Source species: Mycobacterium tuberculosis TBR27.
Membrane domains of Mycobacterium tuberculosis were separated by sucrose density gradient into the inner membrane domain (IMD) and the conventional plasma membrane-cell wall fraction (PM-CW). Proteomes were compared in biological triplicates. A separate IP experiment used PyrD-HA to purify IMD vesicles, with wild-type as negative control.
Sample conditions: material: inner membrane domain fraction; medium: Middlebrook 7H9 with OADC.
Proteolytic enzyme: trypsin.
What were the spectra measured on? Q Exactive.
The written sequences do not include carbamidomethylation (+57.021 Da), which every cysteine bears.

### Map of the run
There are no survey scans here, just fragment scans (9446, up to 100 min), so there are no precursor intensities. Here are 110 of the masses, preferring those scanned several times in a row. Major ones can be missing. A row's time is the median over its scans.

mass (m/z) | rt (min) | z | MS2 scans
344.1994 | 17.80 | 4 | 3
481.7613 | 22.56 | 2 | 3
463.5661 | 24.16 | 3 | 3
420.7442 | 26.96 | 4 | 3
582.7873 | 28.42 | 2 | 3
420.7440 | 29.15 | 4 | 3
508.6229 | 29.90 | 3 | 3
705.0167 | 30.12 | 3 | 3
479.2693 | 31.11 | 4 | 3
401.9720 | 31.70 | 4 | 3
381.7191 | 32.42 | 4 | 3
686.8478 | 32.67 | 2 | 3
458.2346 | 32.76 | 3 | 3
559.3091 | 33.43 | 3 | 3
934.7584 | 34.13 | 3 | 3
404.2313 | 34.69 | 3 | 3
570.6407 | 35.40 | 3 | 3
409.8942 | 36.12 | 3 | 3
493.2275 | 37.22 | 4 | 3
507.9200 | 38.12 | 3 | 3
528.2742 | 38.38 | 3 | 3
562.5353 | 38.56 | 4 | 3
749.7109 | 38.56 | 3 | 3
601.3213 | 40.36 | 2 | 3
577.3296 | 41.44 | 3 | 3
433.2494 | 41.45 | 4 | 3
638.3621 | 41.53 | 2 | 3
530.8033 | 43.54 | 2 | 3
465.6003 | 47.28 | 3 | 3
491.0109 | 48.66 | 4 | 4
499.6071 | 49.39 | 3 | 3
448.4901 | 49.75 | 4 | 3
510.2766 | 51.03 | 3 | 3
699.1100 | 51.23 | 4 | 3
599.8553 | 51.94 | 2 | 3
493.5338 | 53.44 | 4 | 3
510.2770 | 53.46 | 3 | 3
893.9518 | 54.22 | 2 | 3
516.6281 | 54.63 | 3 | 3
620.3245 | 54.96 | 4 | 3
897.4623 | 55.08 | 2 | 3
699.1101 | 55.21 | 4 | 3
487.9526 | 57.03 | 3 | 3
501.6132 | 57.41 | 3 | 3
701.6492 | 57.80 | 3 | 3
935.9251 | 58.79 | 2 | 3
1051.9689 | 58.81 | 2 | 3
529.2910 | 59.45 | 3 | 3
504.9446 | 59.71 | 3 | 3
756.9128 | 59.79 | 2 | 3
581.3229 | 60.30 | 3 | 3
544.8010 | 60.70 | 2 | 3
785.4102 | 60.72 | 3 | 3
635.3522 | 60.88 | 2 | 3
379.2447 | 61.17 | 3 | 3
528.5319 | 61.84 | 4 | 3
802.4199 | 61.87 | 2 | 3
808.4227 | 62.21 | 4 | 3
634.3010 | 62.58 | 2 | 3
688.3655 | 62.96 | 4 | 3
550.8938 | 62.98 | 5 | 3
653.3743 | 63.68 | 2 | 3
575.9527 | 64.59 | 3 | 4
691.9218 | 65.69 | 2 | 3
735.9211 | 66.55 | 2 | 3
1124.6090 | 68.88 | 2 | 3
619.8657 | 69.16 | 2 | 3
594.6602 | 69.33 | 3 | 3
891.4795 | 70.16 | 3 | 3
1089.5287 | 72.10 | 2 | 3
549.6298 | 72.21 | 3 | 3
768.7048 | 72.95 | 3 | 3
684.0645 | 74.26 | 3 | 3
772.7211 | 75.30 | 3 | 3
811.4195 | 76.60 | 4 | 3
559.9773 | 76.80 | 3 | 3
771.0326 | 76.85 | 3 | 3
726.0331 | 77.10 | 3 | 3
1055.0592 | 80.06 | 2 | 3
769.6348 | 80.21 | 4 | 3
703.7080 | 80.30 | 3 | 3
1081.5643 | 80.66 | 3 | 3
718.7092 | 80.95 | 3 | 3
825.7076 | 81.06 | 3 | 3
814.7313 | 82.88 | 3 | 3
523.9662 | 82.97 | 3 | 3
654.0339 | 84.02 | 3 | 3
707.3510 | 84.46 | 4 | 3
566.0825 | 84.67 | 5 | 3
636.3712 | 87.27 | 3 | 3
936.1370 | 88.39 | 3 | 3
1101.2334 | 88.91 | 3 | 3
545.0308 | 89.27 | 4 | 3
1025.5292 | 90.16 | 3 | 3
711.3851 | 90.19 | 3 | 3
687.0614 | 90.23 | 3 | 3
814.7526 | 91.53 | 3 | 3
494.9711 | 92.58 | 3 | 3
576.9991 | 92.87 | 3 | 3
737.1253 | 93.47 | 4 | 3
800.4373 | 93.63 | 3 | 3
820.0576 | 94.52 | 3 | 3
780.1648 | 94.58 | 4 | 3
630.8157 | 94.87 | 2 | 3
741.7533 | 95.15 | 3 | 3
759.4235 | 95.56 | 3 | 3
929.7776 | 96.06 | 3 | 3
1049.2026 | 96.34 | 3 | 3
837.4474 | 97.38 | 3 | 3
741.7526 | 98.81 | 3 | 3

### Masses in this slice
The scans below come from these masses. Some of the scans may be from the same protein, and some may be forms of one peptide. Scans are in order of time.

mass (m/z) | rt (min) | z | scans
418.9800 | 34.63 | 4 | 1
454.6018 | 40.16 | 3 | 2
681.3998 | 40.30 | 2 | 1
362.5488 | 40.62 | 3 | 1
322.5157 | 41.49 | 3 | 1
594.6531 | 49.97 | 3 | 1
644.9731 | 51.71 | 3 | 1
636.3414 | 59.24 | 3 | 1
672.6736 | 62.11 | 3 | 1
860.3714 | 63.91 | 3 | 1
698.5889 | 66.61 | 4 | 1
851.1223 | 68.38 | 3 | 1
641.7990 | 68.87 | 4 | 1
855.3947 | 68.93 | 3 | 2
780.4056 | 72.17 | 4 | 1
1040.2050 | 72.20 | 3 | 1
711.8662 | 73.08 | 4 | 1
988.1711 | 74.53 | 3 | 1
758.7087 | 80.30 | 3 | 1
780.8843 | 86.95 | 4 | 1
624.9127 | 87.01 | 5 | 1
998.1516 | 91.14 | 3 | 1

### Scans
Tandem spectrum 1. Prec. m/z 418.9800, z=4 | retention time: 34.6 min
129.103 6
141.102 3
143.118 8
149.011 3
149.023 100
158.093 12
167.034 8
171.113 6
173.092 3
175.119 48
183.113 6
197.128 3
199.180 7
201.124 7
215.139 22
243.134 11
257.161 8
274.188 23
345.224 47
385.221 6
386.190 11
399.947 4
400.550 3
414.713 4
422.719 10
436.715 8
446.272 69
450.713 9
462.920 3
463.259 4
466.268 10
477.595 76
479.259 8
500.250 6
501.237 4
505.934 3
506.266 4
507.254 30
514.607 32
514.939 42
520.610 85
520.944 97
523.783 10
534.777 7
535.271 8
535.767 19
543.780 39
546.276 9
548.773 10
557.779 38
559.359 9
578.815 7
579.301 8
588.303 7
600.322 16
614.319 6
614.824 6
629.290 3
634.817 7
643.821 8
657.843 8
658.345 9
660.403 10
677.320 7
Top candidate: LEVREDRDTITAVR, 99%
From: Hydrolase (cocE_1, A0A045ISS9)
Assignments:
129.103 6 ?
141.102 3 ?
143.118 8 AV-CO internal
149.011 3 ?
149.023 100 ?
158.093 12 y1-NH3
167.034 8 ?
171.113 6 AV internal
173.092 3 TA internal
175.119 48 y1
183.113 6 ?
197.128 3 ?
199.180 7 ?
201.124 7 ?
215.139 22 a2
243.134 11 b2
257.161 8 y2-NH3
274.188 23 y2
345.224 47 y3
385.221 6 EVR internal
386.190 11 ?
399.947 4 ?
400.550 3 ?
414.713 4 ?
422.719 10 ?
436.715 8 ?
446.272 69 y4
450.713 9 ?
462.920 3 ?
463.259 4 ?
466.268 10 y8^2
477.595 76 y12^3
479.259 8 ?
500.250 6 VRED internal
501.237 4 ?
505.934 3 ?
506.266 4 ?
507.254 30 b8^2
514.607 32 ?
514.939 42 ?
520.610 85 y13^3
520.944 97 y13^3 M+1
523.783 10 y9^2
534.777 7 ?
535.271 8 ?
535.767 19 ?
543.780 39 ?
546.276 9 ?
548.773 10 b9-H2O^2
557.779 38 b9^2
559.359 9 y5
578.815 7 ?
579.301 8 y10-H2O^2
588.303 7 y10^2
600.322 16 ?
614.319 6 b10^2
614.824 6 b10^2 M+1
629.290 3 ?
634.817 7 ?
643.821 8 ?
657.843 8 y11-NH3^2
658.345 9 y11-NH3^2 M+1
660.403 10 y6
677.320 7 ?

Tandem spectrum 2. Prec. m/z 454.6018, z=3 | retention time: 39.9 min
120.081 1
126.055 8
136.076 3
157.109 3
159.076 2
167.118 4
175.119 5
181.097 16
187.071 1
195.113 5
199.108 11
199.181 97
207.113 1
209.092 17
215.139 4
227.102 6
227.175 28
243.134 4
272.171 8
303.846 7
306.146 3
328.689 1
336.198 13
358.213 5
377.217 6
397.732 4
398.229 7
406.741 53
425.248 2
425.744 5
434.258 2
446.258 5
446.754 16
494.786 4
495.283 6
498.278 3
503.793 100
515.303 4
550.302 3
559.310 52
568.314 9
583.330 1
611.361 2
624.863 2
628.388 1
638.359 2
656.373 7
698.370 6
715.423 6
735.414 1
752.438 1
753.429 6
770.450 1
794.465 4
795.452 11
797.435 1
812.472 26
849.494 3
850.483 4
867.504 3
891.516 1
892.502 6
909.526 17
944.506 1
Top candidate: LIEPPPSLSRPR, 99%
From: Cold shock protein B cspB (cspD, A0A045HUX4)
Assignments:
120.081 1 ?
126.055 8 ?
136.076 3 ?
157.109 3 y1-H2O
159.076 2 ?
167.118 4 PP-CO internal
175.119 5 y1
181.097 16 ?
187.071 1 ?
195.113 5 PP internal
199.108 11 EP-CO internal
199.181 97 a2
207.113 1 ?
209.092 17 EP-H2O internal
215.139 4 IE-CO internal
227.102 6 EP internal
227.175 28 b2
243.134 4 IE internal
272.171 8 y2
303.846 7 ?
306.146 3 ?
328.689 1 ?
336.198 13 y9^3
358.213 5 y6^2
377.217 6 ?
397.732 4 y7-H2O^2
398.229 7 y7-NH3^2
406.741 53 y7^2
425.248 2 ?
425.744 5 ?
434.258 2 ?
446.258 5 y8-H2O^2
446.754 16 y8-NH3^2
494.786 4 y9-H2O^2
495.283 6 y9-NH3^2
498.278 3 y4-NH3
503.793 100 y9^2
515.303 4 y4
550.302 3 ?
559.310 52 y10-H2O^2
568.314 9 y10^2
583.330 1 ?
611.361 2 y5-NH3
624.863 2 ?
628.388 1 y5
638.359 2 PPSLSR internal
656.373 7 ?
698.370 6 ?
715.423 6 y6
735.414 1 ?
752.438 1 ?
753.429 6 ?
770.450 1 ?
794.465 4 y7-H2O
795.452 11 y7-NH3
797.435 1 ?
812.472 26 y7
849.494 3 ?
850.483 4 ?
867.504 3 ?
891.516 1 y8-H2O
892.502 6 y8-NH3
909.526 17 y8
944.506 1 ?

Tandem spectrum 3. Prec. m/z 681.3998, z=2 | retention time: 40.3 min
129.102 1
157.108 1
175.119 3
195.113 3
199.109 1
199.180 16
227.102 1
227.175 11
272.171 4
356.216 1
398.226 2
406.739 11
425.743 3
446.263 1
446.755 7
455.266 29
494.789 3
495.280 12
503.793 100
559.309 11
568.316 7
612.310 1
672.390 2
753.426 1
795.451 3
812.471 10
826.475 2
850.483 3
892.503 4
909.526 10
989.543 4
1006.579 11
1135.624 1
Same neutral mass as scan 2, at another charge and at about the same time. The peaks in common include that scan's b2, y1, y2, y7, y7^2, y8, y9^2 and y10^2.
Top candidate: LIEPPPSLSRPR, 99%
From: Cold shock protein B cspB (cspD, A0A045HUX4)
Assignments:
129.102 1 ?
157.108 1 y1-H2O
175.119 3 y1
195.113 3 PP internal
199.109 1 EP-CO internal
199.180 16 a2
227.102 1 EP internal
227.175 11 b2
272.171 4 y2
356.216 1 b3
398.226 2 y7-NH3^2
406.739 11 y7^2
425.743 3 ?
446.263 1 y8-H2O^2
446.755 7 y8-NH3^2
455.266 29 y8^2
494.789 3 y9-H2O^2
495.280 12 y9-NH3^2
503.793 100 y9^2
559.309 11 y10-H2O^2
568.316 7 y10^2
612.310 1 ?
672.390 2 parent-H2O^2
753.426 1 ?
795.451 3 y7-NH3
812.471 10 y7
826.475 2 ?
850.483 3 ?
892.503 4 y8-NH3
909.526 10 y8
989.543 4 y9-NH3
1006.579 11 y9
1135.624 1 y10

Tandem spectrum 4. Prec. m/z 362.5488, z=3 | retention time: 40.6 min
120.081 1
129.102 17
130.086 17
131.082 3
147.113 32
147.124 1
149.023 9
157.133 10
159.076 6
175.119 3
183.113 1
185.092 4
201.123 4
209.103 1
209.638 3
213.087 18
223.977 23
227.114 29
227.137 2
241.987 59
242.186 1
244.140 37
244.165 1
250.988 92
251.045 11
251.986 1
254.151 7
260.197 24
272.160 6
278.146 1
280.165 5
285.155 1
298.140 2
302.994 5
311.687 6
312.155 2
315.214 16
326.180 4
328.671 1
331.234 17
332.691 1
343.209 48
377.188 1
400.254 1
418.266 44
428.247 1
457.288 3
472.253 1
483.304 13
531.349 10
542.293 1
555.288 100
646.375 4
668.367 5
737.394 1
Top candidate: SRVPDLSAIK, 99%
From: Hydrolase (cocE_1, A0A045ISS9)
Assignments:
120.081 1 ?
129.102 17 y1-H2O
130.086 17 y1-NH3
131.082 3 SA-CO internal
147.113 32 y1
147.124 1 ?
149.023 9 ?
157.133 10 ?
159.076 6 SA internal
175.119 3 ?
183.113 1 ?
185.092 4 PD-CO internal
201.123 4 y4-NH3^2
209.103 1 ?
209.638 3 y4^2
213.087 18 PD internal
223.977 23 ?
227.114 29 b2-NH3
227.137 2 ?
241.987 59 ?
242.186 1 y2-H2O
244.140 37 b2
244.165 1 ?
250.988 92 ?
251.045 11 ?
251.986 1 ?
254.151 7 LSA-H2O internal
260.197 24 y2
272.160 6 LSA internal
278.146 1 b5^2
280.165 5 ?
285.155 1 ?
298.140 2 ?
302.994 5 ?
311.687 6 ?
312.155 2 VPD internal
315.214 16 a3
326.180 4 b3-NH3
328.671 1 ?
331.234 17 y3
332.691 1 ?
343.209 48 b3
377.188 1 ?
400.254 1 y4-H2O
418.266 44 y4
428.247 1 ?
457.288 3 ?
472.253 1 ?
483.304 13 ?
531.349 10 y5
542.293 1 ?
555.288 100 b5
646.375 4 y6
668.367 5 b6
737.394 1 b7-H2O

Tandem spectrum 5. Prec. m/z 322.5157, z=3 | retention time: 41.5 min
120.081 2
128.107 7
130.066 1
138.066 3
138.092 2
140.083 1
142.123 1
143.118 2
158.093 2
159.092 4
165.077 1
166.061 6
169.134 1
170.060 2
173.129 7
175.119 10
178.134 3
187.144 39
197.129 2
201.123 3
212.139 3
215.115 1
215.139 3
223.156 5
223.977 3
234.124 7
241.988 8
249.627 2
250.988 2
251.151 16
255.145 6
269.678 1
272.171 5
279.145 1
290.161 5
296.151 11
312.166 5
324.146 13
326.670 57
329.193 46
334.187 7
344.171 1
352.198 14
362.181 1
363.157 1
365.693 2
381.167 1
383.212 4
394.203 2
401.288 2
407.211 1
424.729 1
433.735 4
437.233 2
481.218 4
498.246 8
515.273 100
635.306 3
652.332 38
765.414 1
Top candidate: VTLHWGPR, 99%
From: Hydrolase (cocE_1, A0A045ISS9)
Assignments:
120.081 2 ?
128.107 7 ?
130.066 1 ?
138.066 3 ?
138.092 2 ?
140.083 1 ?
142.123 1 ?
143.118 2 ?
158.093 2 y1-NH3
159.092 4 imm. W
165.077 1 ?
166.061 6 ?
169.134 1 ?
170.060 2 ?
173.129 7 a2
175.119 10 y1
178.134 3 ?
187.144 39 TL-CO internal
197.129 2 TL-H2O internal
201.123 3 b2
212.139 3 ?
215.115 1 ?
215.139 3 TL internal
223.156 5 LH-CO internal
223.977 3 ?
234.124 7 ?
241.988 8 ?
249.627 2 y4-NH3^2
250.988 2 ?
251.151 16 LH internal
255.145 6 y2-NH3
269.678 1 ?
272.171 5 y2
279.145 1 ?
290.161 5 ?
296.151 11 HW-CO internal
312.166 5 y3-NH3
324.146 13 HW internal
326.670 57 y5^2
329.193 46 y3
334.187 7 TLH-H2O internal
344.171 1 ?
352.198 14 TLH internal
362.181 1 ?
363.157 1 ?
365.693 2 ?
381.167 1 HWG internal
383.212 4 y6^2
394.203 2 ?
401.288 2 ?
407.211 1 ?
424.729 1 y7-H2O^2
433.735 4 y7^2
437.233 2 LHW internal
481.218 4 ?
498.246 8 y4-NH3
515.273 100 y4
635.306 3 y5-NH3
652.332 38 y5
765.414 1 y6

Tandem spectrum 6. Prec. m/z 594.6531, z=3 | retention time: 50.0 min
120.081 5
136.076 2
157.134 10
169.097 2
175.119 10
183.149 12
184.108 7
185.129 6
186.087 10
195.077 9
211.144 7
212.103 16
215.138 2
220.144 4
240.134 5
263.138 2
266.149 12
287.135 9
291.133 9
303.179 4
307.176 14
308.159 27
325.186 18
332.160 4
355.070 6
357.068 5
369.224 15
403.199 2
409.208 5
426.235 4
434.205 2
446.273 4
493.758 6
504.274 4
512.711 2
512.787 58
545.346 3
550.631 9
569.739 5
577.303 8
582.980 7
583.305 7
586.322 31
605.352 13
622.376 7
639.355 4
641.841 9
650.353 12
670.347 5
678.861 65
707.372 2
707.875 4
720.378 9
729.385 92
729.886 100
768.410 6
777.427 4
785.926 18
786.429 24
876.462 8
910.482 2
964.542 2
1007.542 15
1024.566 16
Top candidate: NPLTGQFPAAYPRPPR, 99%
From: Hydrolase (cocE_1, A0A045ISS9)
Assignments:
120.081 5 imm. F
136.076 2 imm. Y
157.134 10 ?
169.097 2 PA internal
175.119 10 y1
183.149 12 PL-CO internal
184.108 7 a2
185.129 6 ?
186.087 10 GQ internal
195.077 9 b2-NH3
211.144 7 PL internal
212.103 16 b2
215.138 2 LT internal
220.144 4 ?
240.134 5 PAA internal
263.138 2 ?
266.149 12 ?
287.135 9 TGQ internal
291.133 9 ?
303.179 4 y5-NH3^2
307.176 14 b3-H2O
308.159 27 b3-NH3
325.186 18 b3
332.160 4 AYP internal
355.070 6 ?
357.068 5 ?
369.224 15 y3
403.199 2 PAAY internal
409.208 5 b4-NH3
426.235 4 b4
434.205 2 TGQF internal
446.273 4 ?
493.758 6 ?
504.274 4 y9-NH3^2
512.711 2 ?
512.787 58 y9^2
545.346 3 ?
550.631 9 ?
569.739 5 ?
577.303 8 ?
582.980 7 ?
583.305 7 ?
586.322 31 y10^2
605.352 13 y5-NH3
622.376 7 y5
639.355 4 ?
641.841 9 y11-NH3^2
650.353 12 y11^2
670.347 5 y12-NH3^2
678.861 65 y12^2
707.372 2 b13^2
707.875 4 ?
720.378 9 y13-H2O^2
729.385 92 y13^2
729.886 100 y13^2 M+1
768.410 6 y6-NH3
777.427 4 ?
785.926 18 y14^2
786.429 24 y14^2 M+1
876.462 8 ?
910.482 2 y8-NH3
964.542 2 ?
1007.542 15 y9-NH3
1024.566 16 y9

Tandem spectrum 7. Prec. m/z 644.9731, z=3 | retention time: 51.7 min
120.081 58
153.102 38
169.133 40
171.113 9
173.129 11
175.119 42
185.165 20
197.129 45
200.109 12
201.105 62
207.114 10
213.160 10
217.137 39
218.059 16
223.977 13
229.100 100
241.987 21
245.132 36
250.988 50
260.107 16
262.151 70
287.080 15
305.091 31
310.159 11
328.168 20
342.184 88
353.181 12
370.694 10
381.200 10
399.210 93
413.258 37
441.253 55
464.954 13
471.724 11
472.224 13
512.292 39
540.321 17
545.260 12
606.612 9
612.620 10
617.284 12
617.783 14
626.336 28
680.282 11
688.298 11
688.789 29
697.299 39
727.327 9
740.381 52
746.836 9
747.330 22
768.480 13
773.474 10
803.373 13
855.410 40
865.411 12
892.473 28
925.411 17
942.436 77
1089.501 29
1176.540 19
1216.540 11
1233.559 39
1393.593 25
Top candidate: VPMLVCGSFSDNNLHSR, 99%
From: Hydrolase (cocE_1, A0A045ISS9)
Assignments:
120.081 58 imm. F
153.102 38 ?
169.133 40 a2
171.113 9 ?
173.129 11 ?
175.119 42 y1
185.165 20 LV-CO internal
197.129 45 b2
200.109 12 y3^2
201.105 62 PM-CO internal
207.114 10 ?
213.160 10 LV internal
217.137 39 ML-CO internal
218.059 16 CG internal
223.977 13 ?
229.100 100 PM internal
241.987 21 ?
245.132 36 ML internal
250.988 50 ?
260.107 16 VC internal
262.151 70 y2
287.080 15 CGS-H2O internal
305.091 31 CGS internal
310.159 11 b3-H2O
328.168 20 b3
342.184 88 PML internal
353.181 12 ?
370.694 10 y6^2
381.200 10 y3-H2O
399.210 93 y3
413.258 37 a4
441.253 55 b4
464.954 13 ?
471.724 11 y8^2
472.224 13 y8^2 M+1
512.292 39 y4
540.321 17 b5
545.260 12 y9^2
606.612 9 ?
612.620 10 ?
617.284 12 y11^2
617.783 14 y11^2 M+1
626.336 28 y5
680.282 11 ?
688.298 11 y12-H2O^2
688.789 29 y12-NH3^2
697.299 39 y12^2
727.327 9 ?
740.381 52 y6
746.836 9 y13^2
747.330 22 ?
768.480 13 ?
773.474 10 ?
803.373 13 y14^2
855.410 40 y7
865.411 12 ?
892.473 28 ?
925.411 17 y8-NH3
942.436 77 y8
1089.501 29 y9
1176.540 19 y10
1216.540 11 y11-NH3
1233.559 39 y11
1393.593 25 y12

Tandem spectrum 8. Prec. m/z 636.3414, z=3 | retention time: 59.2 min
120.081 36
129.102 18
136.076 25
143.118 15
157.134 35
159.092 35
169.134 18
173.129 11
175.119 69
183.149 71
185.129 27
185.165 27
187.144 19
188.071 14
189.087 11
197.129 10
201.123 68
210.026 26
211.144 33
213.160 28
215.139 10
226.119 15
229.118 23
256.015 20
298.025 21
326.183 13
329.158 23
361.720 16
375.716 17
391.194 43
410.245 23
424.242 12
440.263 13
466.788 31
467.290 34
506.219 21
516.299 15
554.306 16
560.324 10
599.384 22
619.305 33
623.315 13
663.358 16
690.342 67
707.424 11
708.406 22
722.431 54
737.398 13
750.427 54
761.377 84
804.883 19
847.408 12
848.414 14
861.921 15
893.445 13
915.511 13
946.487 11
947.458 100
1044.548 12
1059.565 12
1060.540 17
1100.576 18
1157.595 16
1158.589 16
Top candidate: DGRPKPVPIWAALDTDR, 99%
From: Pyridoxamine 5'-phosphate oxidase (A4S10_02174, A0A045IPU9)
Assignments:
120.081 36 ?
129.102 18 ?
136.076 25 ?
143.118 15 ?
157.134 35 ?
159.092 35 imm. W
169.134 18 ?
173.129 11 ?
175.119 69 y1
183.149 71 ?
185.129 27 ?
185.165 27 ?
187.144 19 ?
188.071 14 ?
189.087 11 ?
197.129 10 ?
201.123 68 ?
210.026 26 ?
211.144 33 ?
213.160 28 ?
215.139 10 ?
226.119 15 ?
229.118 23 ?
256.015 20 ?
298.025 21 ?
326.183 13 b6^2
329.158 23 b3
361.720 16 ?
375.716 17 b7^2
391.194 43 y3
410.245 23 ?
424.242 12 b8^2
440.263 13 ?
466.788 31 ?
467.290 34 ?
506.219 21 y4
516.299 15 ?
554.306 16 b5
560.324 10 ?
599.384 22 ?
619.305 33 y5
623.315 13 ?
663.358 16 ?
690.342 67 y6
707.424 11 ?
708.406 22 ?
722.431 54 a7
737.398 13 ?
750.427 54 b7
761.377 84 y7
804.883 19 ?
847.408 12 ?
848.414 14 ?
861.921 15 ?
893.445 13 ?
915.511 13 ?
946.487 11 ?
947.458 100 y8
1044.548 12 ?
1059.565 12 ?
1060.540 17 y9
1100.576 18 ?
1157.595 16 y10
1158.589 16 y10 M+1

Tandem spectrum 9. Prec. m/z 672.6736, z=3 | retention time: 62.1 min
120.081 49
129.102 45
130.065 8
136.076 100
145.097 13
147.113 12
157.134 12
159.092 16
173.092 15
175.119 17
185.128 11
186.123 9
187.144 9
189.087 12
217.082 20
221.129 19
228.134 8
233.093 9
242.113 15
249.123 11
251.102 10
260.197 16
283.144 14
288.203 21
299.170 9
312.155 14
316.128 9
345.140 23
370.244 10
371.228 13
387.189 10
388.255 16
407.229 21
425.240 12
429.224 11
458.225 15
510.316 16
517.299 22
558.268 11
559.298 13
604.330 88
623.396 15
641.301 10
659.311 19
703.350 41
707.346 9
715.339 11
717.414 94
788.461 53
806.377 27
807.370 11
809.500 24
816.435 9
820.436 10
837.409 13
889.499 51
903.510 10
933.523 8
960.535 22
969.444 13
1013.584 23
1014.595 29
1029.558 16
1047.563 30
Top candidate: GGKWETFYSATALSEQLK, 99%
From: Hydrolase (cocE_1, A0A045ISS9)
Assignments:
120.081 49 imm. F
129.102 45 y1-H2O
130.065 8 ?
136.076 100 imm. Y
145.097 13 AT-CO internal
147.113 12 y1
157.134 12 AL-CO internal
159.092 16 imm. W
173.092 15 AT internal
175.119 17 ?
185.128 11 AL internal
186.123 9 GK internal
187.144 9 ?
189.087 12 SE-CO internal
217.082 20 SE internal
221.129 19 TF-CO internal
228.134 8 ?
233.093 9 YS-H2O internal
242.113 15 ?
249.123 11 TF internal
251.102 10 YS internal
260.197 16 y2
283.144 14 ?
288.203 21 ?
299.170 9 ?
312.155 14 ?
316.128 9 WE internal
345.140 23 SEQ internal
370.244 10 y3-H2O
371.228 13 y3-NH3
387.189 10 ?
388.255 16 y3
407.229 21 ?
425.240 12 ?
429.224 11 b4
458.225 15 LSEQ internal
510.316 16 ?
517.299 22 y4
558.268 11 b5
559.298 13 ?
604.330 88 y5
623.396 15 ?
641.301 10 b6-H2O
659.311 19 b6
703.350 41 ?
707.346 9 ?
715.339 11 ?
717.414 94 y6
788.461 53 ?
806.377 27 b7
807.370 11 b7 M+1
809.500 24 ?
816.435 9 ?
820.436 10 ?
837.409 13 ?
889.499 51 y8
903.510 10 ?
933.523 8 ?
960.535 22 y9
969.444 13 b8
1013.584 23 ?
1014.595 29 ?
1029.558 16 y10-H2O
1047.563 30 y10

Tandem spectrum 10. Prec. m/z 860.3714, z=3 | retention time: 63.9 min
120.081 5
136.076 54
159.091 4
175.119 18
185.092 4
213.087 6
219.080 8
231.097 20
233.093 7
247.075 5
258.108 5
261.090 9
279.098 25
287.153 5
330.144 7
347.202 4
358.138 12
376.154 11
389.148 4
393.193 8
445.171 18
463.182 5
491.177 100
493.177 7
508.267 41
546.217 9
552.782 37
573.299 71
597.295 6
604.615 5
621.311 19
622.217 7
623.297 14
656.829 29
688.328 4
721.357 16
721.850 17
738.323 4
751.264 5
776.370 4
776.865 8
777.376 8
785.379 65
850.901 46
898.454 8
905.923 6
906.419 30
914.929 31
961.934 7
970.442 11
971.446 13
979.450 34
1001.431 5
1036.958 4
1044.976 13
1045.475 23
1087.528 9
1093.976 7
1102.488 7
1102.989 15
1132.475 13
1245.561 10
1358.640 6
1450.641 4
Top candidate: [Gln->pyro-Glu]-QTYDMEQMQEAHPLRDDFWR, 99%
From: Hydrolase (cocE_1, A0A045ISS9)
Assignments:
120.081 5 imm. F
136.076 54 imm. Y
159.091 4 imm. W
175.119 18 y1
185.092 4 a2
213.087 6 b2
219.080 8 DM-CO internal
231.097 20 ?
233.093 7 ME-CO internal
247.075 5 DM internal
258.108 5 EQ internal
261.090 9 ME internal
279.098 25 YD internal
287.153 5 ?
330.144 7 ?
347.202 4 ?
358.138 12 b3-H2O
376.154 11 b3
389.148 4 MEQ internal
393.193 8 ?
445.171 18 ?
463.182 5 a4
491.177 100 b4
493.177 7 ?
508.267 41 y3
546.217 9 ?
552.782 37 y8^2
573.299 71 ?
597.295 6 PLRDD internal
604.615 5 ?
621.311 19 y9^2
622.217 7 b5
623.297 14 y4
656.829 29 y10^2
688.328 4 ?
721.357 16 y11^2
721.850 17 y11^2 M+1
738.323 4 y5
751.264 5 b6
776.370 4 y12-H2O^2
776.865 8 y12-NH3^2
777.376 8 y12-NH3^2 M+1
785.379 65 y12^2
850.901 46 y13^2
898.454 8 ?
905.923 6 y14-H2O^2
906.419 30 y14-NH3^2
914.929 31 y14^2
961.934 7 ?
970.442 11 y15-H2O^2
971.446 13 ?
979.450 34 y15^2
1001.431 5 ?
1036.958 4 ?
1044.976 13 y16^2
1045.475 23 y16^2 M+1
1087.528 9 y8-NH3
1093.976 7 y17-NH3^2
1102.488 7 y17^2
1102.989 15 y17^2 M+1
1132.475 13 ?
1245.561 10 ?
1358.640 6 ?
1450.641 4 ?

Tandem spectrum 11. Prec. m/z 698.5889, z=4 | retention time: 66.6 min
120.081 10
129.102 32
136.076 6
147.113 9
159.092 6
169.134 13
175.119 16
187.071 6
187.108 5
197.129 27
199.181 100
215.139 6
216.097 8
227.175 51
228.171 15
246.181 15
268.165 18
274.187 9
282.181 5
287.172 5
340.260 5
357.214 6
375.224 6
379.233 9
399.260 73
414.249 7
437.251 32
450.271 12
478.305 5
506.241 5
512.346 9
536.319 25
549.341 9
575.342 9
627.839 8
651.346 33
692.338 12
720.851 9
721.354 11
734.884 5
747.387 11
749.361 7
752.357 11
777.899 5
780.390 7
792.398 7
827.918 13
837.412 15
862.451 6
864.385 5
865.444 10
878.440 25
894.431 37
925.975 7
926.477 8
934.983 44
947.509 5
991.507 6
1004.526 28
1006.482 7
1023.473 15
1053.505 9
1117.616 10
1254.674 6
Top candidate: VKWYDPDKGFGFLSQEGGEDVYVR, 99%
From: Cold shock protein B cspB (cspD, A0A045HUX4)
Assignments:
120.081 10 imm. F
129.102 32 ?
136.076 6 imm. Y
147.113 9 ?
159.092 6 imm. W
169.134 13 ?
175.119 16 y1
187.071 6 ?
187.108 5 ?
197.129 27 ?
199.181 100 ?
215.139 6 ?
216.097 8 ?
227.175 51 ?
228.171 15 b2
246.181 15 ?
268.165 18 ?
274.187 9 y2
282.181 5 ?
287.172 5 ?
340.260 5 ?
357.214 6 ?
375.224 6 ?
379.233 9 ?
399.260 73 ?
414.249 7 b3
437.251 32 y3
450.271 12 ?
478.305 5 ?
506.241 5 ?
512.346 9 ?
536.319 25 y4
549.341 9 ?
575.342 9 ?
627.839 8 ?
651.346 33 y5
692.338 12 b5
720.851 9 b12^2
721.354 11 b12^2 M+1
734.884 5 ?
747.387 11 ?
749.361 7 ?
752.357 11 ?
777.899 5 ?
780.390 7 y6
792.398 7 ?
827.918 13 ?
837.412 15 y7
862.451 6 ?
864.385 5 ?
865.444 10 ?
878.440 25 ?
894.431 37 y8
925.975 7 ?
926.477 8 ?
934.983 44 ?
947.509 5 ?
991.507 6 ?
1004.526 28 ?
1006.482 7 b18^2
1023.473 15 y9
1053.505 9 ?
1117.616 10 ?
1254.674 6 ?
Probably co-isolated: LILTADVDHLGSIGDTVEVK (3+), giving y1 147.113, b2 227.175, y2 246.181, b3 340.260, y3 375.224, b5 512.346, y5 575.342, y7 747.387, y9 947.509, y10 1004.526, y11 1117.616, y12 1254.674

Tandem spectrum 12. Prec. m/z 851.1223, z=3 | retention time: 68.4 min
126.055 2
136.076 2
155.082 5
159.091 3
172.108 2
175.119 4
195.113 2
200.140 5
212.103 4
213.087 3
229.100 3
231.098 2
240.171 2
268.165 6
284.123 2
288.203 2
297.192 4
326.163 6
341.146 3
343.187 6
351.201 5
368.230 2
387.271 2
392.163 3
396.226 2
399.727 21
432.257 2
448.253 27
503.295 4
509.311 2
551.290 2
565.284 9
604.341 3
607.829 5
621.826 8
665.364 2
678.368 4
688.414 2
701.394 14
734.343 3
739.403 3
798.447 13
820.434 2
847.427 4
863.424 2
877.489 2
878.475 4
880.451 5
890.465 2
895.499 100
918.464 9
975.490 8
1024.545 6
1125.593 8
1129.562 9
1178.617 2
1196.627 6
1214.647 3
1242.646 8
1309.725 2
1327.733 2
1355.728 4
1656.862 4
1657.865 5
Top candidate: WRPMYLAGPGLLATEPPPTAGSIR, 99%
From: Hydrolase (cocE_1, A0A045ISS9)
Assignments:
126.055 2 ?
136.076 2 imm. Y
155.082 5 GP internal
159.091 3 imm. W
172.108 2 ?
175.119 4 y1
195.113 2 PP internal
200.140 5 ?
212.103 4 GPG internal
213.087 3 TE-H2O internal
229.100 3 PM internal
231.098 2 TE internal
240.171 2 ?
268.165 6 PGL internal
284.123 2 ?
288.203 2 y2
297.192 4 ?
326.163 6 b2-NH3
341.146 3 ?
343.187 6 b2
351.201 5 y7^2
368.230 2 ?
387.271 2 ?
392.163 3 PMY internal
396.226 2 ?
399.727 21 y8^2
432.257 2 y4
448.253 27 y9^2
503.295 4 y5
509.311 2 ?
551.290 2 ?
565.284 9 b10^2
604.341 3 y6
607.829 5 ?
621.826 8 b11^2
665.364 2 ?
678.368 4 b12^2
688.414 2 ?
701.394 14 y7
734.343 3 b5
739.403 3 ?
798.447 13 y8
820.434 2 ?
847.427 4 b6
863.424 2 ?
877.489 2 ?
878.475 4 y9-NH3
880.451 5 ?
890.465 2 a7
895.499 100 y9
918.464 9 b7
975.490 8 b8
1024.545 6 y10
1125.593 8 y11
1129.562 9 b10
1178.617 2 y12-H2O
1196.627 6 y12
1214.647 3 a11
1242.646 8 b11
1309.725 2 ?
1327.733 2 a12
1355.728 4 b12
1656.862 4 b15
1657.865 5 b15 M+1

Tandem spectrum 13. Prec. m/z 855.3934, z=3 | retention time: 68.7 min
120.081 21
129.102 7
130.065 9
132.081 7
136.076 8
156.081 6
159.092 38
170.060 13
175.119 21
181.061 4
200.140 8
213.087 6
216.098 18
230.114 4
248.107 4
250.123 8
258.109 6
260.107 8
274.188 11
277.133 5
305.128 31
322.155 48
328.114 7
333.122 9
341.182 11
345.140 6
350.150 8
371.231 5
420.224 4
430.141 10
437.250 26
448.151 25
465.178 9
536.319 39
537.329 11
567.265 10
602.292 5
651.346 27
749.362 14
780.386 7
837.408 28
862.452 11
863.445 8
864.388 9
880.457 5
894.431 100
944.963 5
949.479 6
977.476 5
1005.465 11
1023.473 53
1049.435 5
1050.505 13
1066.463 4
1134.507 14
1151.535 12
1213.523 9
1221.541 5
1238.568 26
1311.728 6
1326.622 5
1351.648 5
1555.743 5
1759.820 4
Relative to scan 11, the neutral mass is about 227.17 Da lighter. Recurring here: scan 11's y2, y3, y4, y5, y6, y7, y8 and y9. Shifted by that mass: scan 11's b5 to 465.178 (b3 here).
Top candidate: WYDPDKGFGFLSQEGGEDVYVR, 99%
From: Cold shock protein B cspB (cspD, A0A045HUX4)
Assignments:
120.081 21 imm. F
129.102 7 ?
130.065 9 ?
132.081 7 ?
136.076 8 imm. Y
156.081 6 ?
159.092 38 imm. W
170.060 13 ?
175.119 21 y1
181.061 4 ?
200.140 8 ?
213.087 6 DP internal
216.098 18 SQ internal
230.114 4 QE-CO internal
248.107 4 ?
250.123 8 ?
258.109 6 QE internal
260.107 8 ?
274.188 11 y2
277.133 5 ?
305.128 31 ?
322.155 48 a2
328.114 7 DPD internal
333.122 9 ?
341.182 11 PDK internal
345.140 6 SQE internal
350.150 8 b2
371.231 5 ?
420.224 4 y3-NH3
430.141 10 ?
437.250 26 y3
448.151 25 ?
465.178 9 b3
536.319 39 y4
537.329 11 y4 M+1
567.265 10 y10-H2O^2
602.292 5 PDKGFG internal
651.346 27 y5
749.362 14 ?
780.386 7 y6
837.408 28 y7
862.452 11 ?
863.445 8 ?
864.388 9 b15^2
880.457 5 ?
894.431 100 y8
944.963 5 ?
949.479 6 ?
977.476 5 ?
1005.465 11 y9-H2O
1023.473 53 y9
1049.435 5 b9-NH3
1050.505 13 y19^2
1066.463 4 b9
1134.507 14 y10-NH3
1151.535 12 y10
1213.523 9 b10
1221.541 5 y11-NH3
1238.568 26 y11
1311.728 6 ?
1326.622 5 b11
1351.648 5 y12
1555.743 5 y14
1759.820 4 y16

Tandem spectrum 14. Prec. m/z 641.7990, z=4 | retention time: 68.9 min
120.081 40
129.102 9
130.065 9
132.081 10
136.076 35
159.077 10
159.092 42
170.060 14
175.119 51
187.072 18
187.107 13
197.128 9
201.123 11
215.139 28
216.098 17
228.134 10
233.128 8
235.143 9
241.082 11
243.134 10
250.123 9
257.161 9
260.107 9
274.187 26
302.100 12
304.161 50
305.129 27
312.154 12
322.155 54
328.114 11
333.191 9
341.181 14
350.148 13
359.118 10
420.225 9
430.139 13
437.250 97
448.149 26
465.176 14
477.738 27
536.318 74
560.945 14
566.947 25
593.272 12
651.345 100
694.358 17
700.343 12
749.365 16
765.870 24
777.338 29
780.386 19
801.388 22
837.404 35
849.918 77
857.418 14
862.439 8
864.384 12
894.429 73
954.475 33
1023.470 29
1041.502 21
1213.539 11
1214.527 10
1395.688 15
Same neutral mass as scan 13, at another charge and at about the same time. Recurring here: scan 13's y2, y3, y4, y5, y6, y7, y8 and y9.
Top candidate: WYDPDKGFGFLSQEGGEDVYVR, 99%
From: Cold shock protein B cspB (cspD, A0A045HUX4)
Assignments:
120.081 40 imm. F
129.102 9 ?
130.065 9 ?
132.081 10 ?
136.076 35 imm. Y
159.077 10 EG-CO internal
159.092 42 imm. W
170.060 14 ?
175.119 51 y1
187.072 18 EG internal
187.107 13 ?
197.128 9 ?
201.123 11 LS internal
215.139 28 ?
216.098 17 SQ internal
228.134 10 ?
233.128 8 ?
235.143 9 ?
241.082 11 ?
243.134 10 ?
250.123 9 ?
257.161 9 y2-NH3
260.107 9 ?
274.187 26 y2
302.100 12 GED internal
304.161 50 ?
305.129 27 ?
312.154 12 ?
322.155 54 a2
328.114 11 DPD internal
333.191 9 KGF internal
341.181 14 PDK internal
350.148 13 b2
359.118 10 GGED internal
420.225 9 y3-NH3
430.139 13 ?
437.250 97 y3
448.149 26 ?
465.176 14 b3
477.738 27 ?
536.318 74 y4
560.945 14 ?
566.947 25 ?
593.272 12 ?
651.345 100 y5
694.358 17 ?
700.343 12 ?
749.365 16 ?
765.870 24 ?
777.338 29 ?
780.386 19 y6
801.388 22 ?
837.404 35 y7
849.918 77 ?
857.418 14 ?
862.439 8 ?
864.384 12 b15^2
894.429 73 y8
954.475 33 ?
1023.470 29 y9
1041.502 21 y19-H2O^2
1213.539 11 b10
1214.527 10 b10 M+1
1395.688 15 ?

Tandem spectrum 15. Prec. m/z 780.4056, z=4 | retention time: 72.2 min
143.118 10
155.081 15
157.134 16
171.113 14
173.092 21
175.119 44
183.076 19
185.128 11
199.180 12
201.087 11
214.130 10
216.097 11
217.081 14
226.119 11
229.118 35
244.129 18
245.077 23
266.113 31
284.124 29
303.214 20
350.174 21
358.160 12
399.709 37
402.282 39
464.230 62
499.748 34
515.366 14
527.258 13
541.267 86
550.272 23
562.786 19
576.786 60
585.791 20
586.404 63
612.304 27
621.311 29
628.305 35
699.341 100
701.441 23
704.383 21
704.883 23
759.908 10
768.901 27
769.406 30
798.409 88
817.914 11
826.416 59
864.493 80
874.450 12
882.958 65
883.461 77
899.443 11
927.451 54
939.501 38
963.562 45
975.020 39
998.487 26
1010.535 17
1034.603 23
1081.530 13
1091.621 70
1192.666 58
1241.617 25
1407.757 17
Top candidate: GRPTSEAVEATAAILDESQTGAVYDAIVKR, 99%
From: Pyridoxamine 5'-phosphate oxidase (A4S10_02174, A0A045IPU9)
Assignments:
143.118 10 AV-CO internal
155.081 15 AT-H2O internal
157.134 16 AI-CO internal
171.113 14 AV internal
173.092 21 AT internal
175.119 44 y1
183.076 19 EA-H2O internal
185.128 11 AI internal
199.180 12 ?
201.087 11 EA internal
214.130 10 b2
216.097 11 SQ internal
217.081 14 SE internal
226.119 11 ATA-H2O internal
229.118 35 VE internal
244.129 18 ATA internal
245.077 23 DE internal
266.113 31 ?
284.124 29 ?
303.214 20 y2
350.174 21 b7^2
358.160 12 LDE internal
399.709 37 b8^2
402.282 39 y3
464.230 62 b9^2
499.748 34 b10^2
515.366 14 y4
527.258 13 ?
541.267 86 b11-H2O^2
550.272 23 b11^2
562.786 19 ?
576.786 60 b12-H2O^2
585.791 20 b12^2
586.404 63 y5
612.304 27 b13-H2O^2
621.311 29 b13^2
628.305 35 b6
699.341 100 b7
701.441 23 ?
704.383 21 y13^2
704.883 23 y13^2 M+1
759.908 10 ?
768.901 27 y14^2
769.406 30 y14^2 M+1
798.409 88 b8
817.914 11 ?
826.416 59 y15^2
864.493 80 y7
874.450 12 y16-NH3^2
882.958 65 y16^2
883.461 77 y16^2 M+1
899.443 11 ?
927.451 54 b9
939.501 38 y17^2
963.562 45 y8
975.020 39 y18^2
998.487 26 b10
1010.535 17 y19^2
1034.603 23 y9
1081.530 13 b11-H2O
1091.621 70 y10
1192.666 58 y11
1241.617 25 b13
1407.757 17 y13

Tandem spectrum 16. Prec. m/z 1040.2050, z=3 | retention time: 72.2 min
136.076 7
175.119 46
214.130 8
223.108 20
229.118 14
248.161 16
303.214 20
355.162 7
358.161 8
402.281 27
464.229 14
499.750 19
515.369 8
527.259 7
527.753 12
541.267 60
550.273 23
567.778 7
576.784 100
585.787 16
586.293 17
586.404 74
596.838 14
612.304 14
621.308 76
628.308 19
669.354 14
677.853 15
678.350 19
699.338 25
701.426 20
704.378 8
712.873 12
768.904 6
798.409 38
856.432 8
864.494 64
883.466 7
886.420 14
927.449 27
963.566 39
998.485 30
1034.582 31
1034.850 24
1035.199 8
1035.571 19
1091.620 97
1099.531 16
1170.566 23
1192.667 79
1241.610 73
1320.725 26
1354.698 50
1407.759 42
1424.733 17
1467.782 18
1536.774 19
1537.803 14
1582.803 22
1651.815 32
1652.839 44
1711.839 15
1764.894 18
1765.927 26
Same neutral mass as scan 15, at another charge and at about the same time. The peaks in common include scan 15's y7, y8, y9, y10, y11, y13, y13^2 and y14^2.
Top candidate: GRPTSEAVEATAAILDESQTGAVYDAIVKR, 99%
From: Pyridoxamine 5'-phosphate oxidase (A4S10_02174, A0A045IPU9)
Assignments:
136.076 7 imm. Y
175.119 46 y1
214.130 8 b2
223.108 20 ?
229.118 14 VE internal
248.161 16 ?
303.214 20 y2
355.162 7 ?
358.161 8 LDE internal
402.281 27 y3
464.229 14 b9^2
499.750 19 b10^2
515.369 8 y4
527.259 7 ?
527.753 12 ?
541.267 60 b11-H2O^2
550.273 23 b11^2
567.778 7 ?
576.784 100 b12-H2O^2
585.787 16 b12^2
586.293 17 b12^2 M+1
586.404 74 y5
596.838 14 y11^2
612.304 14 b13-H2O^2
621.308 76 b13^2
628.308 19 b6
669.354 14 ?
677.853 15 b14^2
678.350 19 b14^2 M+1
699.338 25 b7
701.426 20 y6
704.378 8 y13^2
712.873 12 ?
768.904 6 y14^2
798.409 38 b8
856.432 8 b17^2
864.494 64 y7
883.466 7 ?
886.420 14 ?
927.449 27 b9
963.566 39 y8
998.485 30 b10
1034.582 31 y9
1034.850 24 ?
1035.199 8 ?
1035.571 19 y9 M+1
1091.620 97 y10
1099.531 16 b11
1170.566 23 b12
1192.667 79 y11
1241.610 73 b13
1320.725 26 y12
1354.698 50 b14
1407.759 42 y13
1424.733 17 ?
1467.782 18 b15
1536.774 19 y14
1537.803 14 ?
1582.803 22 b16
1651.815 32 y15
1652.839 44 y15 M+1
1711.839 15 b17
1764.894 18 y16
1765.927 26 y16 M+1

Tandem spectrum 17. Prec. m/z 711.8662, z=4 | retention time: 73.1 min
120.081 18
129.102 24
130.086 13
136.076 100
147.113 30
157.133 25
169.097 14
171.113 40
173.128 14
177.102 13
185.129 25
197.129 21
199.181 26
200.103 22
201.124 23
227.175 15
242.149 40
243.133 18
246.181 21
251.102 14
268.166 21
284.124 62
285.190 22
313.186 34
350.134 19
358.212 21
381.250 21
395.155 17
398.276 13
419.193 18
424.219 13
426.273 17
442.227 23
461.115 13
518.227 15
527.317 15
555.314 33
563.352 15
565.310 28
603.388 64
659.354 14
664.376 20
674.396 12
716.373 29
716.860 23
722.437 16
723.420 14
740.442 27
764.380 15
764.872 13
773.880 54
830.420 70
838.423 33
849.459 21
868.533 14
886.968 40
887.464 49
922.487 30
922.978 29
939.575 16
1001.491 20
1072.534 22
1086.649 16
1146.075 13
Top candidate: LGAALEPADYALLDDDDFAKHPFLVK, 99%
From: Proline--tRNA ligase (proS, P9WFT9)
Assignments:
120.081 18 imm. F
129.102 24 y1-H2O
130.086 13 y1-NH3
136.076 100 imm. Y
147.113 30 y1
157.133 25 AL-CO internal
169.097 14 PA internal
171.113 40 b2
173.128 14 ?
177.102 13 ?
185.129 25 AL internal
197.129 21 ?
199.181 26 LL-CO internal
200.103 22 GAA internal
201.124 23 ?
227.175 15 LL internal
242.149 40 b3
243.133 18 LE internal
246.181 21 y2
251.102 14 ?
268.166 21 ?
284.124 62 PAD internal
285.190 22 a4
313.186 34 b4
350.134 19 ADY internal
358.212 21 PFL internal
381.250 21 ?
395.155 17 ?
398.276 13 a5
419.193 18 ?
424.219 13 ?
426.273 17 b5
442.227 23 ?
461.115 13 DDDD internal
518.227 15 PADYA internal
527.317 15 a6
555.314 33 b6
563.352 15 ?
565.310 28 ?
603.388 64 y5
659.354 14 ?
664.376 20 ?
674.396 12 ?
716.373 29 y12^2
716.860 23 ?
722.437 16 ?
723.420 14 ?
740.442 27 y6
764.380 15 ?
764.872 13 y13-H2O^2
773.880 54 y13^2
830.420 70 y14^2
838.423 33 b9
849.459 21 ?
868.533 14 y7
886.968 40 y15^2
887.464 49 y15^2 M+1
922.487 30 y16^2
922.978 29 y16^2 M+1
939.575 16 y8
1001.491 20 b10
1072.534 22 b11
1086.649 16 y9
1146.075 13 ?

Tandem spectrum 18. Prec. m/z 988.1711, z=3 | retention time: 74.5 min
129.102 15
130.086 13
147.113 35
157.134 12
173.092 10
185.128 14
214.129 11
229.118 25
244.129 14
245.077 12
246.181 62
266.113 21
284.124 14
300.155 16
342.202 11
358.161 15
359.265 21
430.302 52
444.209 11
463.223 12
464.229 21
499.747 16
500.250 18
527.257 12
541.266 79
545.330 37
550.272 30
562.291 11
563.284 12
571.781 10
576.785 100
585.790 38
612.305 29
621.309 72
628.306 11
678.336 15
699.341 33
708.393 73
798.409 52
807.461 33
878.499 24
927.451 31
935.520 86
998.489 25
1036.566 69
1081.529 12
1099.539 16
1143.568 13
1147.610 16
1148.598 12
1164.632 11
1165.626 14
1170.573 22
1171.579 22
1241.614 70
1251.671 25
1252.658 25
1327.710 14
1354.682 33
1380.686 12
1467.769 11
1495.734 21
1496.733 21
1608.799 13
Compared with scan 16, the neutral mass is about 156.10 Da lighter. Shared peaks include that scan's b11, b11^2, b12, b12^2, b13, b13^2, b14 and b15. Shifted by that mass: that scan's y2 to 147.113 (y1 here), y3 to 246.181 (y2 here), y4 to 359.265 (y3 here), y5 to 430.302 (y4 here), y6 to 545.330 (y5 here).
Top candidate: GRPTSEAVEATAAILDESQTGAVYDAIVK, 99%
From: Pyridoxamine 5'-phosphate oxidase (A4S10_02174, A0A045IPU9)
Assignments:
129.102 15 y1-H2O
130.086 13 y1-NH3
147.113 35 y1
157.134 12 AI-CO internal
173.092 10 AT internal
185.128 14 AI internal
214.129 11 b2
229.118 25 VE internal
244.129 14 ATA internal
245.077 12 DE internal
246.181 62 y2
266.113 21 ?
284.124 14 ?
300.155 16 EAV internal
342.202 11 ILD internal
358.161 15 LDE internal
359.265 21 y3
430.302 52 y4
444.209 11 ?
463.223 12 YDAI internal
464.229 21 b9^2
499.747 16 b10^2
500.250 18 b10^2 M+1
527.257 12 ?
541.266 79 b11-H2O^2
545.330 37 y5
550.272 30 b11^2
562.291 11 ?
563.284 12 ?
571.781 10 ?
576.785 100 b12-H2O^2
585.790 38 b12^2
612.305 29 b13-H2O^2
621.309 72 b13^2
628.306 11 b6
678.336 15 ?
699.341 33 b7
708.393 73 y6
798.409 52 b8
807.461 33 y7
878.499 24 y8
927.451 31 b9
935.520 86 y9
998.489 25 b10
1036.566 69 y10
1081.529 12 b11-H2O
1099.539 16 b11
1143.568 13 ?
1147.610 16 y11-NH3
1148.598 12 y11-NH3 M+1
1164.632 11 y11
1165.626 14 y11 M+1
1170.573 22 b12
1171.579 22 b12 M+1
1241.614 70 b13
1251.671 25 ?
1252.658 25 ?
1327.710 14 ?
1354.682 33 b14
1380.686 12 y13
1467.769 11 b15
1495.734 21 y14
1496.733 21 y14 M+1
1608.799 13 y15

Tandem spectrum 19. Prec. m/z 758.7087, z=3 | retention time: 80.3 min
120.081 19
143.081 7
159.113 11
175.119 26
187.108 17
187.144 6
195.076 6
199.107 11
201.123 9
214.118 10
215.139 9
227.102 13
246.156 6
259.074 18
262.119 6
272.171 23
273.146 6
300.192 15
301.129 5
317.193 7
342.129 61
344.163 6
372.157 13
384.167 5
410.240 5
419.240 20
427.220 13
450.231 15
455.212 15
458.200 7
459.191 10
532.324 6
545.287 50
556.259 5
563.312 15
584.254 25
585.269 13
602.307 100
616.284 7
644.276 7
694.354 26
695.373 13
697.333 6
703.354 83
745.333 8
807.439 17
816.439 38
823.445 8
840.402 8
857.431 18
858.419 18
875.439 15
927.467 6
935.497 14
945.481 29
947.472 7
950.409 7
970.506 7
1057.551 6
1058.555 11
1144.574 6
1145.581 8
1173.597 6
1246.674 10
Top candidate: AAAFNWTIPEDIELTGPMAAR, 99%
From: Hydrolase (cocE_1, A0A045ISS9)
Assignments:
120.081 19 imm. F
143.081 7 b2
159.113 11 ?
175.119 26 y1
187.108 17 ?
187.144 6 TI-CO internal
195.076 6 ?
199.107 11 PE-CO internal
201.123 9 ?
214.118 10 b3
215.139 9 TI internal
227.102 13 PE internal
246.156 6 y2
259.074 18 ?
262.119 6 FN internal
272.171 23 ?
273.146 6 y5^2
300.192 15 ?
301.129 5 NW internal
317.193 7 y3
342.129 61 PED internal
344.163 6 ?
372.157 13 ?
384.167 5 ?
410.240 5 ?
419.240 20 ?
427.220 13 ?
450.231 15 ?
455.212 15 IPED internal
458.200 7 b5-NH3
459.191 10 ?
532.324 6 ?
545.287 50 y5
556.259 5 ?
563.312 15 ?
584.254 25 PEDIE internal
585.269 13 ?
602.307 100 y6
616.284 7 ?
644.276 7 b6-NH3
694.354 26 ?
695.373 13 ?
697.333 6 PEDIEL internal
703.354 83 y7
745.333 8 b7-NH3
807.439 17 ?
816.439 38 y8
823.445 8 ?
840.402 8 ?
857.431 18 b8-H2O
858.419 18 b8-NH3
875.439 15 b8
927.467 6 y9-H2O
935.497 14 ?
945.481 29 y9
947.472 7 ?
950.409 7 ?
970.506 7 ?
1057.551 6 ?
1058.555 11 ?
1144.574 6 ?
1145.581 8 ?
1173.597 6 y11
1246.674 10 ?
Probably co-isolated: SVIIDGNTLDPTLQLMLSTSR (3+), giving b2 187.108, b3 300.192, y4 450.231, y5 563.312, y6 694.354, y7 807.439, y8 935.497, y11 1246.674

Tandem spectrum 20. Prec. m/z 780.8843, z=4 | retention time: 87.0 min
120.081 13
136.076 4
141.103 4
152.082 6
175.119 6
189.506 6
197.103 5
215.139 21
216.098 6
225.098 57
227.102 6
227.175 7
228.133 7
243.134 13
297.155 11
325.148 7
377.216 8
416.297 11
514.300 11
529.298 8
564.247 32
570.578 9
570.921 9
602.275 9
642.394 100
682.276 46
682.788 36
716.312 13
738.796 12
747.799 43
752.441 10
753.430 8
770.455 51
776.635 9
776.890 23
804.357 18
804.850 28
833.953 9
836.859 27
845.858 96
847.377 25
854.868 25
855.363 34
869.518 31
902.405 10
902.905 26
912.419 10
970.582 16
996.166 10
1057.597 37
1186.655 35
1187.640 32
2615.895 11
Top candidate: HSPDELHGM[Oxidation]VEDMITLLESTVQPELRK, 85% / HSPDELHGMVEDM[Oxidation]ITLLESTVQPELRK, 5%
Too few site-determining ions to place the modification firmly.
From: Cold shock protein B cspB (cspD, A0A045HUX4)
Assignments, assuming the first:
120.081 13 ?
136.076 4 ?
141.103 4 ?
152.082 6 ?
175.119 6 ?
189.506 6 ?
197.103 5 a2
215.139 21 IT internal
216.098 6 ?
225.098 57 b2
227.102 6 PE internal
227.175 7 LL internal
228.133 7 VQ internal
243.134 13 EL internal
297.155 11 ?
325.148 7 ?
377.216 8 y6-NH3^2
416.297 11 y3
514.300 11 ?
529.298 8 y9^2
564.247 32 ?
570.578 9 ?
570.921 9 ?
602.275 9 ?
642.394 100 y5
682.276 46 b12^2
682.788 36 b12^2 M+1
716.312 13 ?
738.796 12 b13-H2O^2
747.799 43 b13^2
752.441 10 y6-H2O
753.430 8 y6-NH3
770.455 51 y6
776.635 9 parent-NH3^4
776.890 23 parent-NH3^4 M+1
804.357 18 b14^2
804.850 28 b14^2 M+1
833.953 9 ?
836.859 27 ?
845.858 96 b15-H2O^2
847.377 25 ?
854.868 25 b15^2
855.363 34 b8-H2O
869.518 31 y7
902.405 10 b24^3
902.905 26 ?
912.419 10 ?
970.582 16 y8
996.166 10 ?
1057.597 37 y9
1186.655 35 y10
1187.640 32 y10 M+1
2615.895 11 ?

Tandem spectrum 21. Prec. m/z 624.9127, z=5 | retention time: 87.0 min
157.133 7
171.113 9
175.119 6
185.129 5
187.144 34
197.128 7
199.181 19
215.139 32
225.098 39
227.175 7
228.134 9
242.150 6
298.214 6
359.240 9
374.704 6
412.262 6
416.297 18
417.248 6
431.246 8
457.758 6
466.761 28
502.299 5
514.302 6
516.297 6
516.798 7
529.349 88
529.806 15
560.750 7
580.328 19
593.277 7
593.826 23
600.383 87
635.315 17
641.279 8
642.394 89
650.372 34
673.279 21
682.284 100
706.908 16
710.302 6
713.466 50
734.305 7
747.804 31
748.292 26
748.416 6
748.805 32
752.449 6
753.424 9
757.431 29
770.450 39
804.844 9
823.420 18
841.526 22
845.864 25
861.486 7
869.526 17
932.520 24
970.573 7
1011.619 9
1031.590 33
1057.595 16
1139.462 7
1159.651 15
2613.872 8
Same neutral mass as scan 20, in a different charge state and at about the same time. Recurring here: scan 20's b12^2, b13^2, y3, y5, y6, y7, y8 and y9.
Top candidate: HSPDELHGM[Oxidation]VEDMITLLESTVQPELRK, 95%
From: Cold shock protein B cspB (cspD, A0A045HUX4)
Assignments:
157.133 7 ?
171.113 9 ?
175.119 6 ?
185.129 5 ?
187.144 34 IT-CO internal
197.128 7 IT-H2O internal
199.181 19 LL-CO internal
215.139 32 IT internal
225.098 39 b2
227.175 7 LL internal
228.134 9 VQ internal
242.150 6 ?
298.214 6 ?
359.240 9 ?
374.704 6 ?
412.262 6 ?
416.297 18 y3
417.248 6 ?
431.246 8 ?
457.758 6 ?
466.761 28 ?
502.299 5 ?
514.302 6 ?
516.297 6 ?
516.798 7 ?
529.349 88 ?
529.806 15 ?
560.750 7 ?
580.328 19 ?
593.277 7 ?
593.826 23 y10^2
600.383 87 ?
635.315 17 ?
641.279 8 ?
642.394 89 y5
650.372 34 y11^2
673.279 21 b12-H2O^2
682.284 100 b12^2
706.908 16 y12^2
710.302 6 ?
713.466 50 ?
734.305 7 ?
747.804 31 b13^2
748.292 26 ?
748.416 6 y13-H2O^2
748.805 32 ?
752.449 6 y6-H2O
753.424 9 y6-NH3
757.431 29 y13^2
770.450 39 y6
804.844 9 ?
823.420 18 ?
841.526 22 ?
845.864 25 b15-H2O^2
861.486 7 ?
869.526 17 y7
932.520 24 ?
970.573 7 y8
1011.619 9 ?
1031.590 33 ?
1057.595 16 y9
1139.462 7 ?
1159.651 15 ?
2613.872 8 ?

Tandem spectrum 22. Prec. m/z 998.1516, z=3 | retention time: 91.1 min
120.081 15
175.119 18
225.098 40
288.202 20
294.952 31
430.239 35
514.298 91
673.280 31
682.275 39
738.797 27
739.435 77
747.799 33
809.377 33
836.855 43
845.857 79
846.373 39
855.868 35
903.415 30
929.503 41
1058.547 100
Relative to scan 20, this peptide measures about 128.08 Da lighter. Shared peaks include scan 20's b2, b12^2 and b13^2. Shifted by that mass: that scan's y9 to 929.503 (y8 here).
Top candidate: HSPDELHGM[Oxidation]VEDMITLLESTVQPELR, 80% / HSPDELHGMVEDM[Oxidation]ITLLESTVQPELR, 10%
Too few site-determining ions to place the modification firmly.
From: Cold shock protein B cspB (cspD, A0A045HUX4)
Assignments, assuming the first:
120.081 15 ?
175.119 18 y1
225.098 40 b2
288.202 20 y2
294.952 31 ?
430.239 35 ?
514.298 91 y4
673.280 31 b12-H2O^2
682.275 39 b12^2
738.797 27 b13-H2O^2
739.435 77 ?
747.799 33 b13^2
809.377 33 ?
836.855 43 ?
845.857 79 b15-H2O^2
846.373 39 b15-H2O^2 M+1
855.868 35 ?
903.415 30 ?
929.503 41 y8
1058.547 100 y9

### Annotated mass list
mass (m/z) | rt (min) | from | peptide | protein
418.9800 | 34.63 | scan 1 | LEVREDRDTITAVR | Hydrolase (A0A045ISS9)
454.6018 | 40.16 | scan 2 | LIEPPPSLSRPR | cspD
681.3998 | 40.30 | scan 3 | LIEPPPSLSRPR | cspD
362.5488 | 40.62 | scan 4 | SRVPDLSAIK | Hydrolase (A0A045ISS9)
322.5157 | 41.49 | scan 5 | VTLHWGPR | Hydrolase (A0A045ISS9)
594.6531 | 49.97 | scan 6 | NPLTGQFPAAYPRPPR | Hydrolase (A0A045ISS9)
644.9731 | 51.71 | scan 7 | VPMLVCGSFSDNNLHSR | Hydrolase (A0A045ISS9)
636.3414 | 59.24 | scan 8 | DGRPKPVPIWAALDTDR | Pyridoxamine 5'-phosphate oxidase (A0A045IPU9)
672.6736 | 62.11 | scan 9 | GGKWETFYSATALSEQLK | Hydrolase (A0A045ISS9)
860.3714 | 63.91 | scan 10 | [Gln->pyro-Glu]-QTYDMEQMQEAHPLRDDFWR | Hydrolase (A0A045ISS9)
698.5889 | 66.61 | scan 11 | VKWYDPDKGFGFLSQEGGEDVYVR | cspD
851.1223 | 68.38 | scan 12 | WRPMYLAGPGLLATEPPPTAGSIR | Hydrolase (A0A045ISS9)
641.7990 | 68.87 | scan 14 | WYDPDKGFGFLSQEGGEDVYVR | cspD
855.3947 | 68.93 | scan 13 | WYDPDKGFGFLSQEGGEDVYVR | cspD
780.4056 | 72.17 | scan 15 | GRPTSEAVEATAAILDESQTGAVYDAIVKR | Pyridoxamine 5'-phosphate oxidase (A0A045IPU9)
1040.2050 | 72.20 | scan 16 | GRPTSEAVEATAAILDESQTGAVYDAIVKR | Pyridoxamine 5'-phosphate oxidase (A0A045IPU9)
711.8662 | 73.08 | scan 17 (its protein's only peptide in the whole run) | LGAALEPADYALLDDDDFAKHPFLVK | proS (rests on one peptide)
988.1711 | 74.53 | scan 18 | GRPTSEAVEATAAILDESQTGAVYDAIVK | Pyridoxamine 5'-phosphate oxidase (A0A045IPU9)
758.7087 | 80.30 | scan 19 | AAAFNWTIPEDIELTGPMAAR | Hydrolase (A0A045ISS9)
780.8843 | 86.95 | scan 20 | HSPDELHGM[Oxidation]VEDMITLLESTVQPELRK (site uncertain) | cspD
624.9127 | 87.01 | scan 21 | HSPDELHGM[Oxidation]VEDMITLLESTVQPELRK | cspD
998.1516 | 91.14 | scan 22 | HSPDELHGM[Oxidation]VEDMITLLESTVQPELR (site uncertain) | cspD

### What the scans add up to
- Scans 1, 4, 5, 6, 7, 9, 10, 12 and 19: 9 peptides of Hydrolase (cocE_1, A0A045ISS9). These scans cover residues 239-285, 306-323, 340-353, 365-388, 395-415, 524-539 and 542-549 of its 561 residues.
- Scans 2, 3, 11, 13, 14, 20, 21 and 22: 5 peptides of Cold shock protein B cspB (cspD, A0A045HUX4). These scans cover residues 6-29, 64-75 and 84-110 of its 135 residues.
- Scans 8, 15, 16 and 18: 3 peptides of Pyridoxamine 5'-phosphate oxidase (A4S10_02174, A0A045IPU9). These scans cover residues 22-38 and 71-100 of its 134 residues.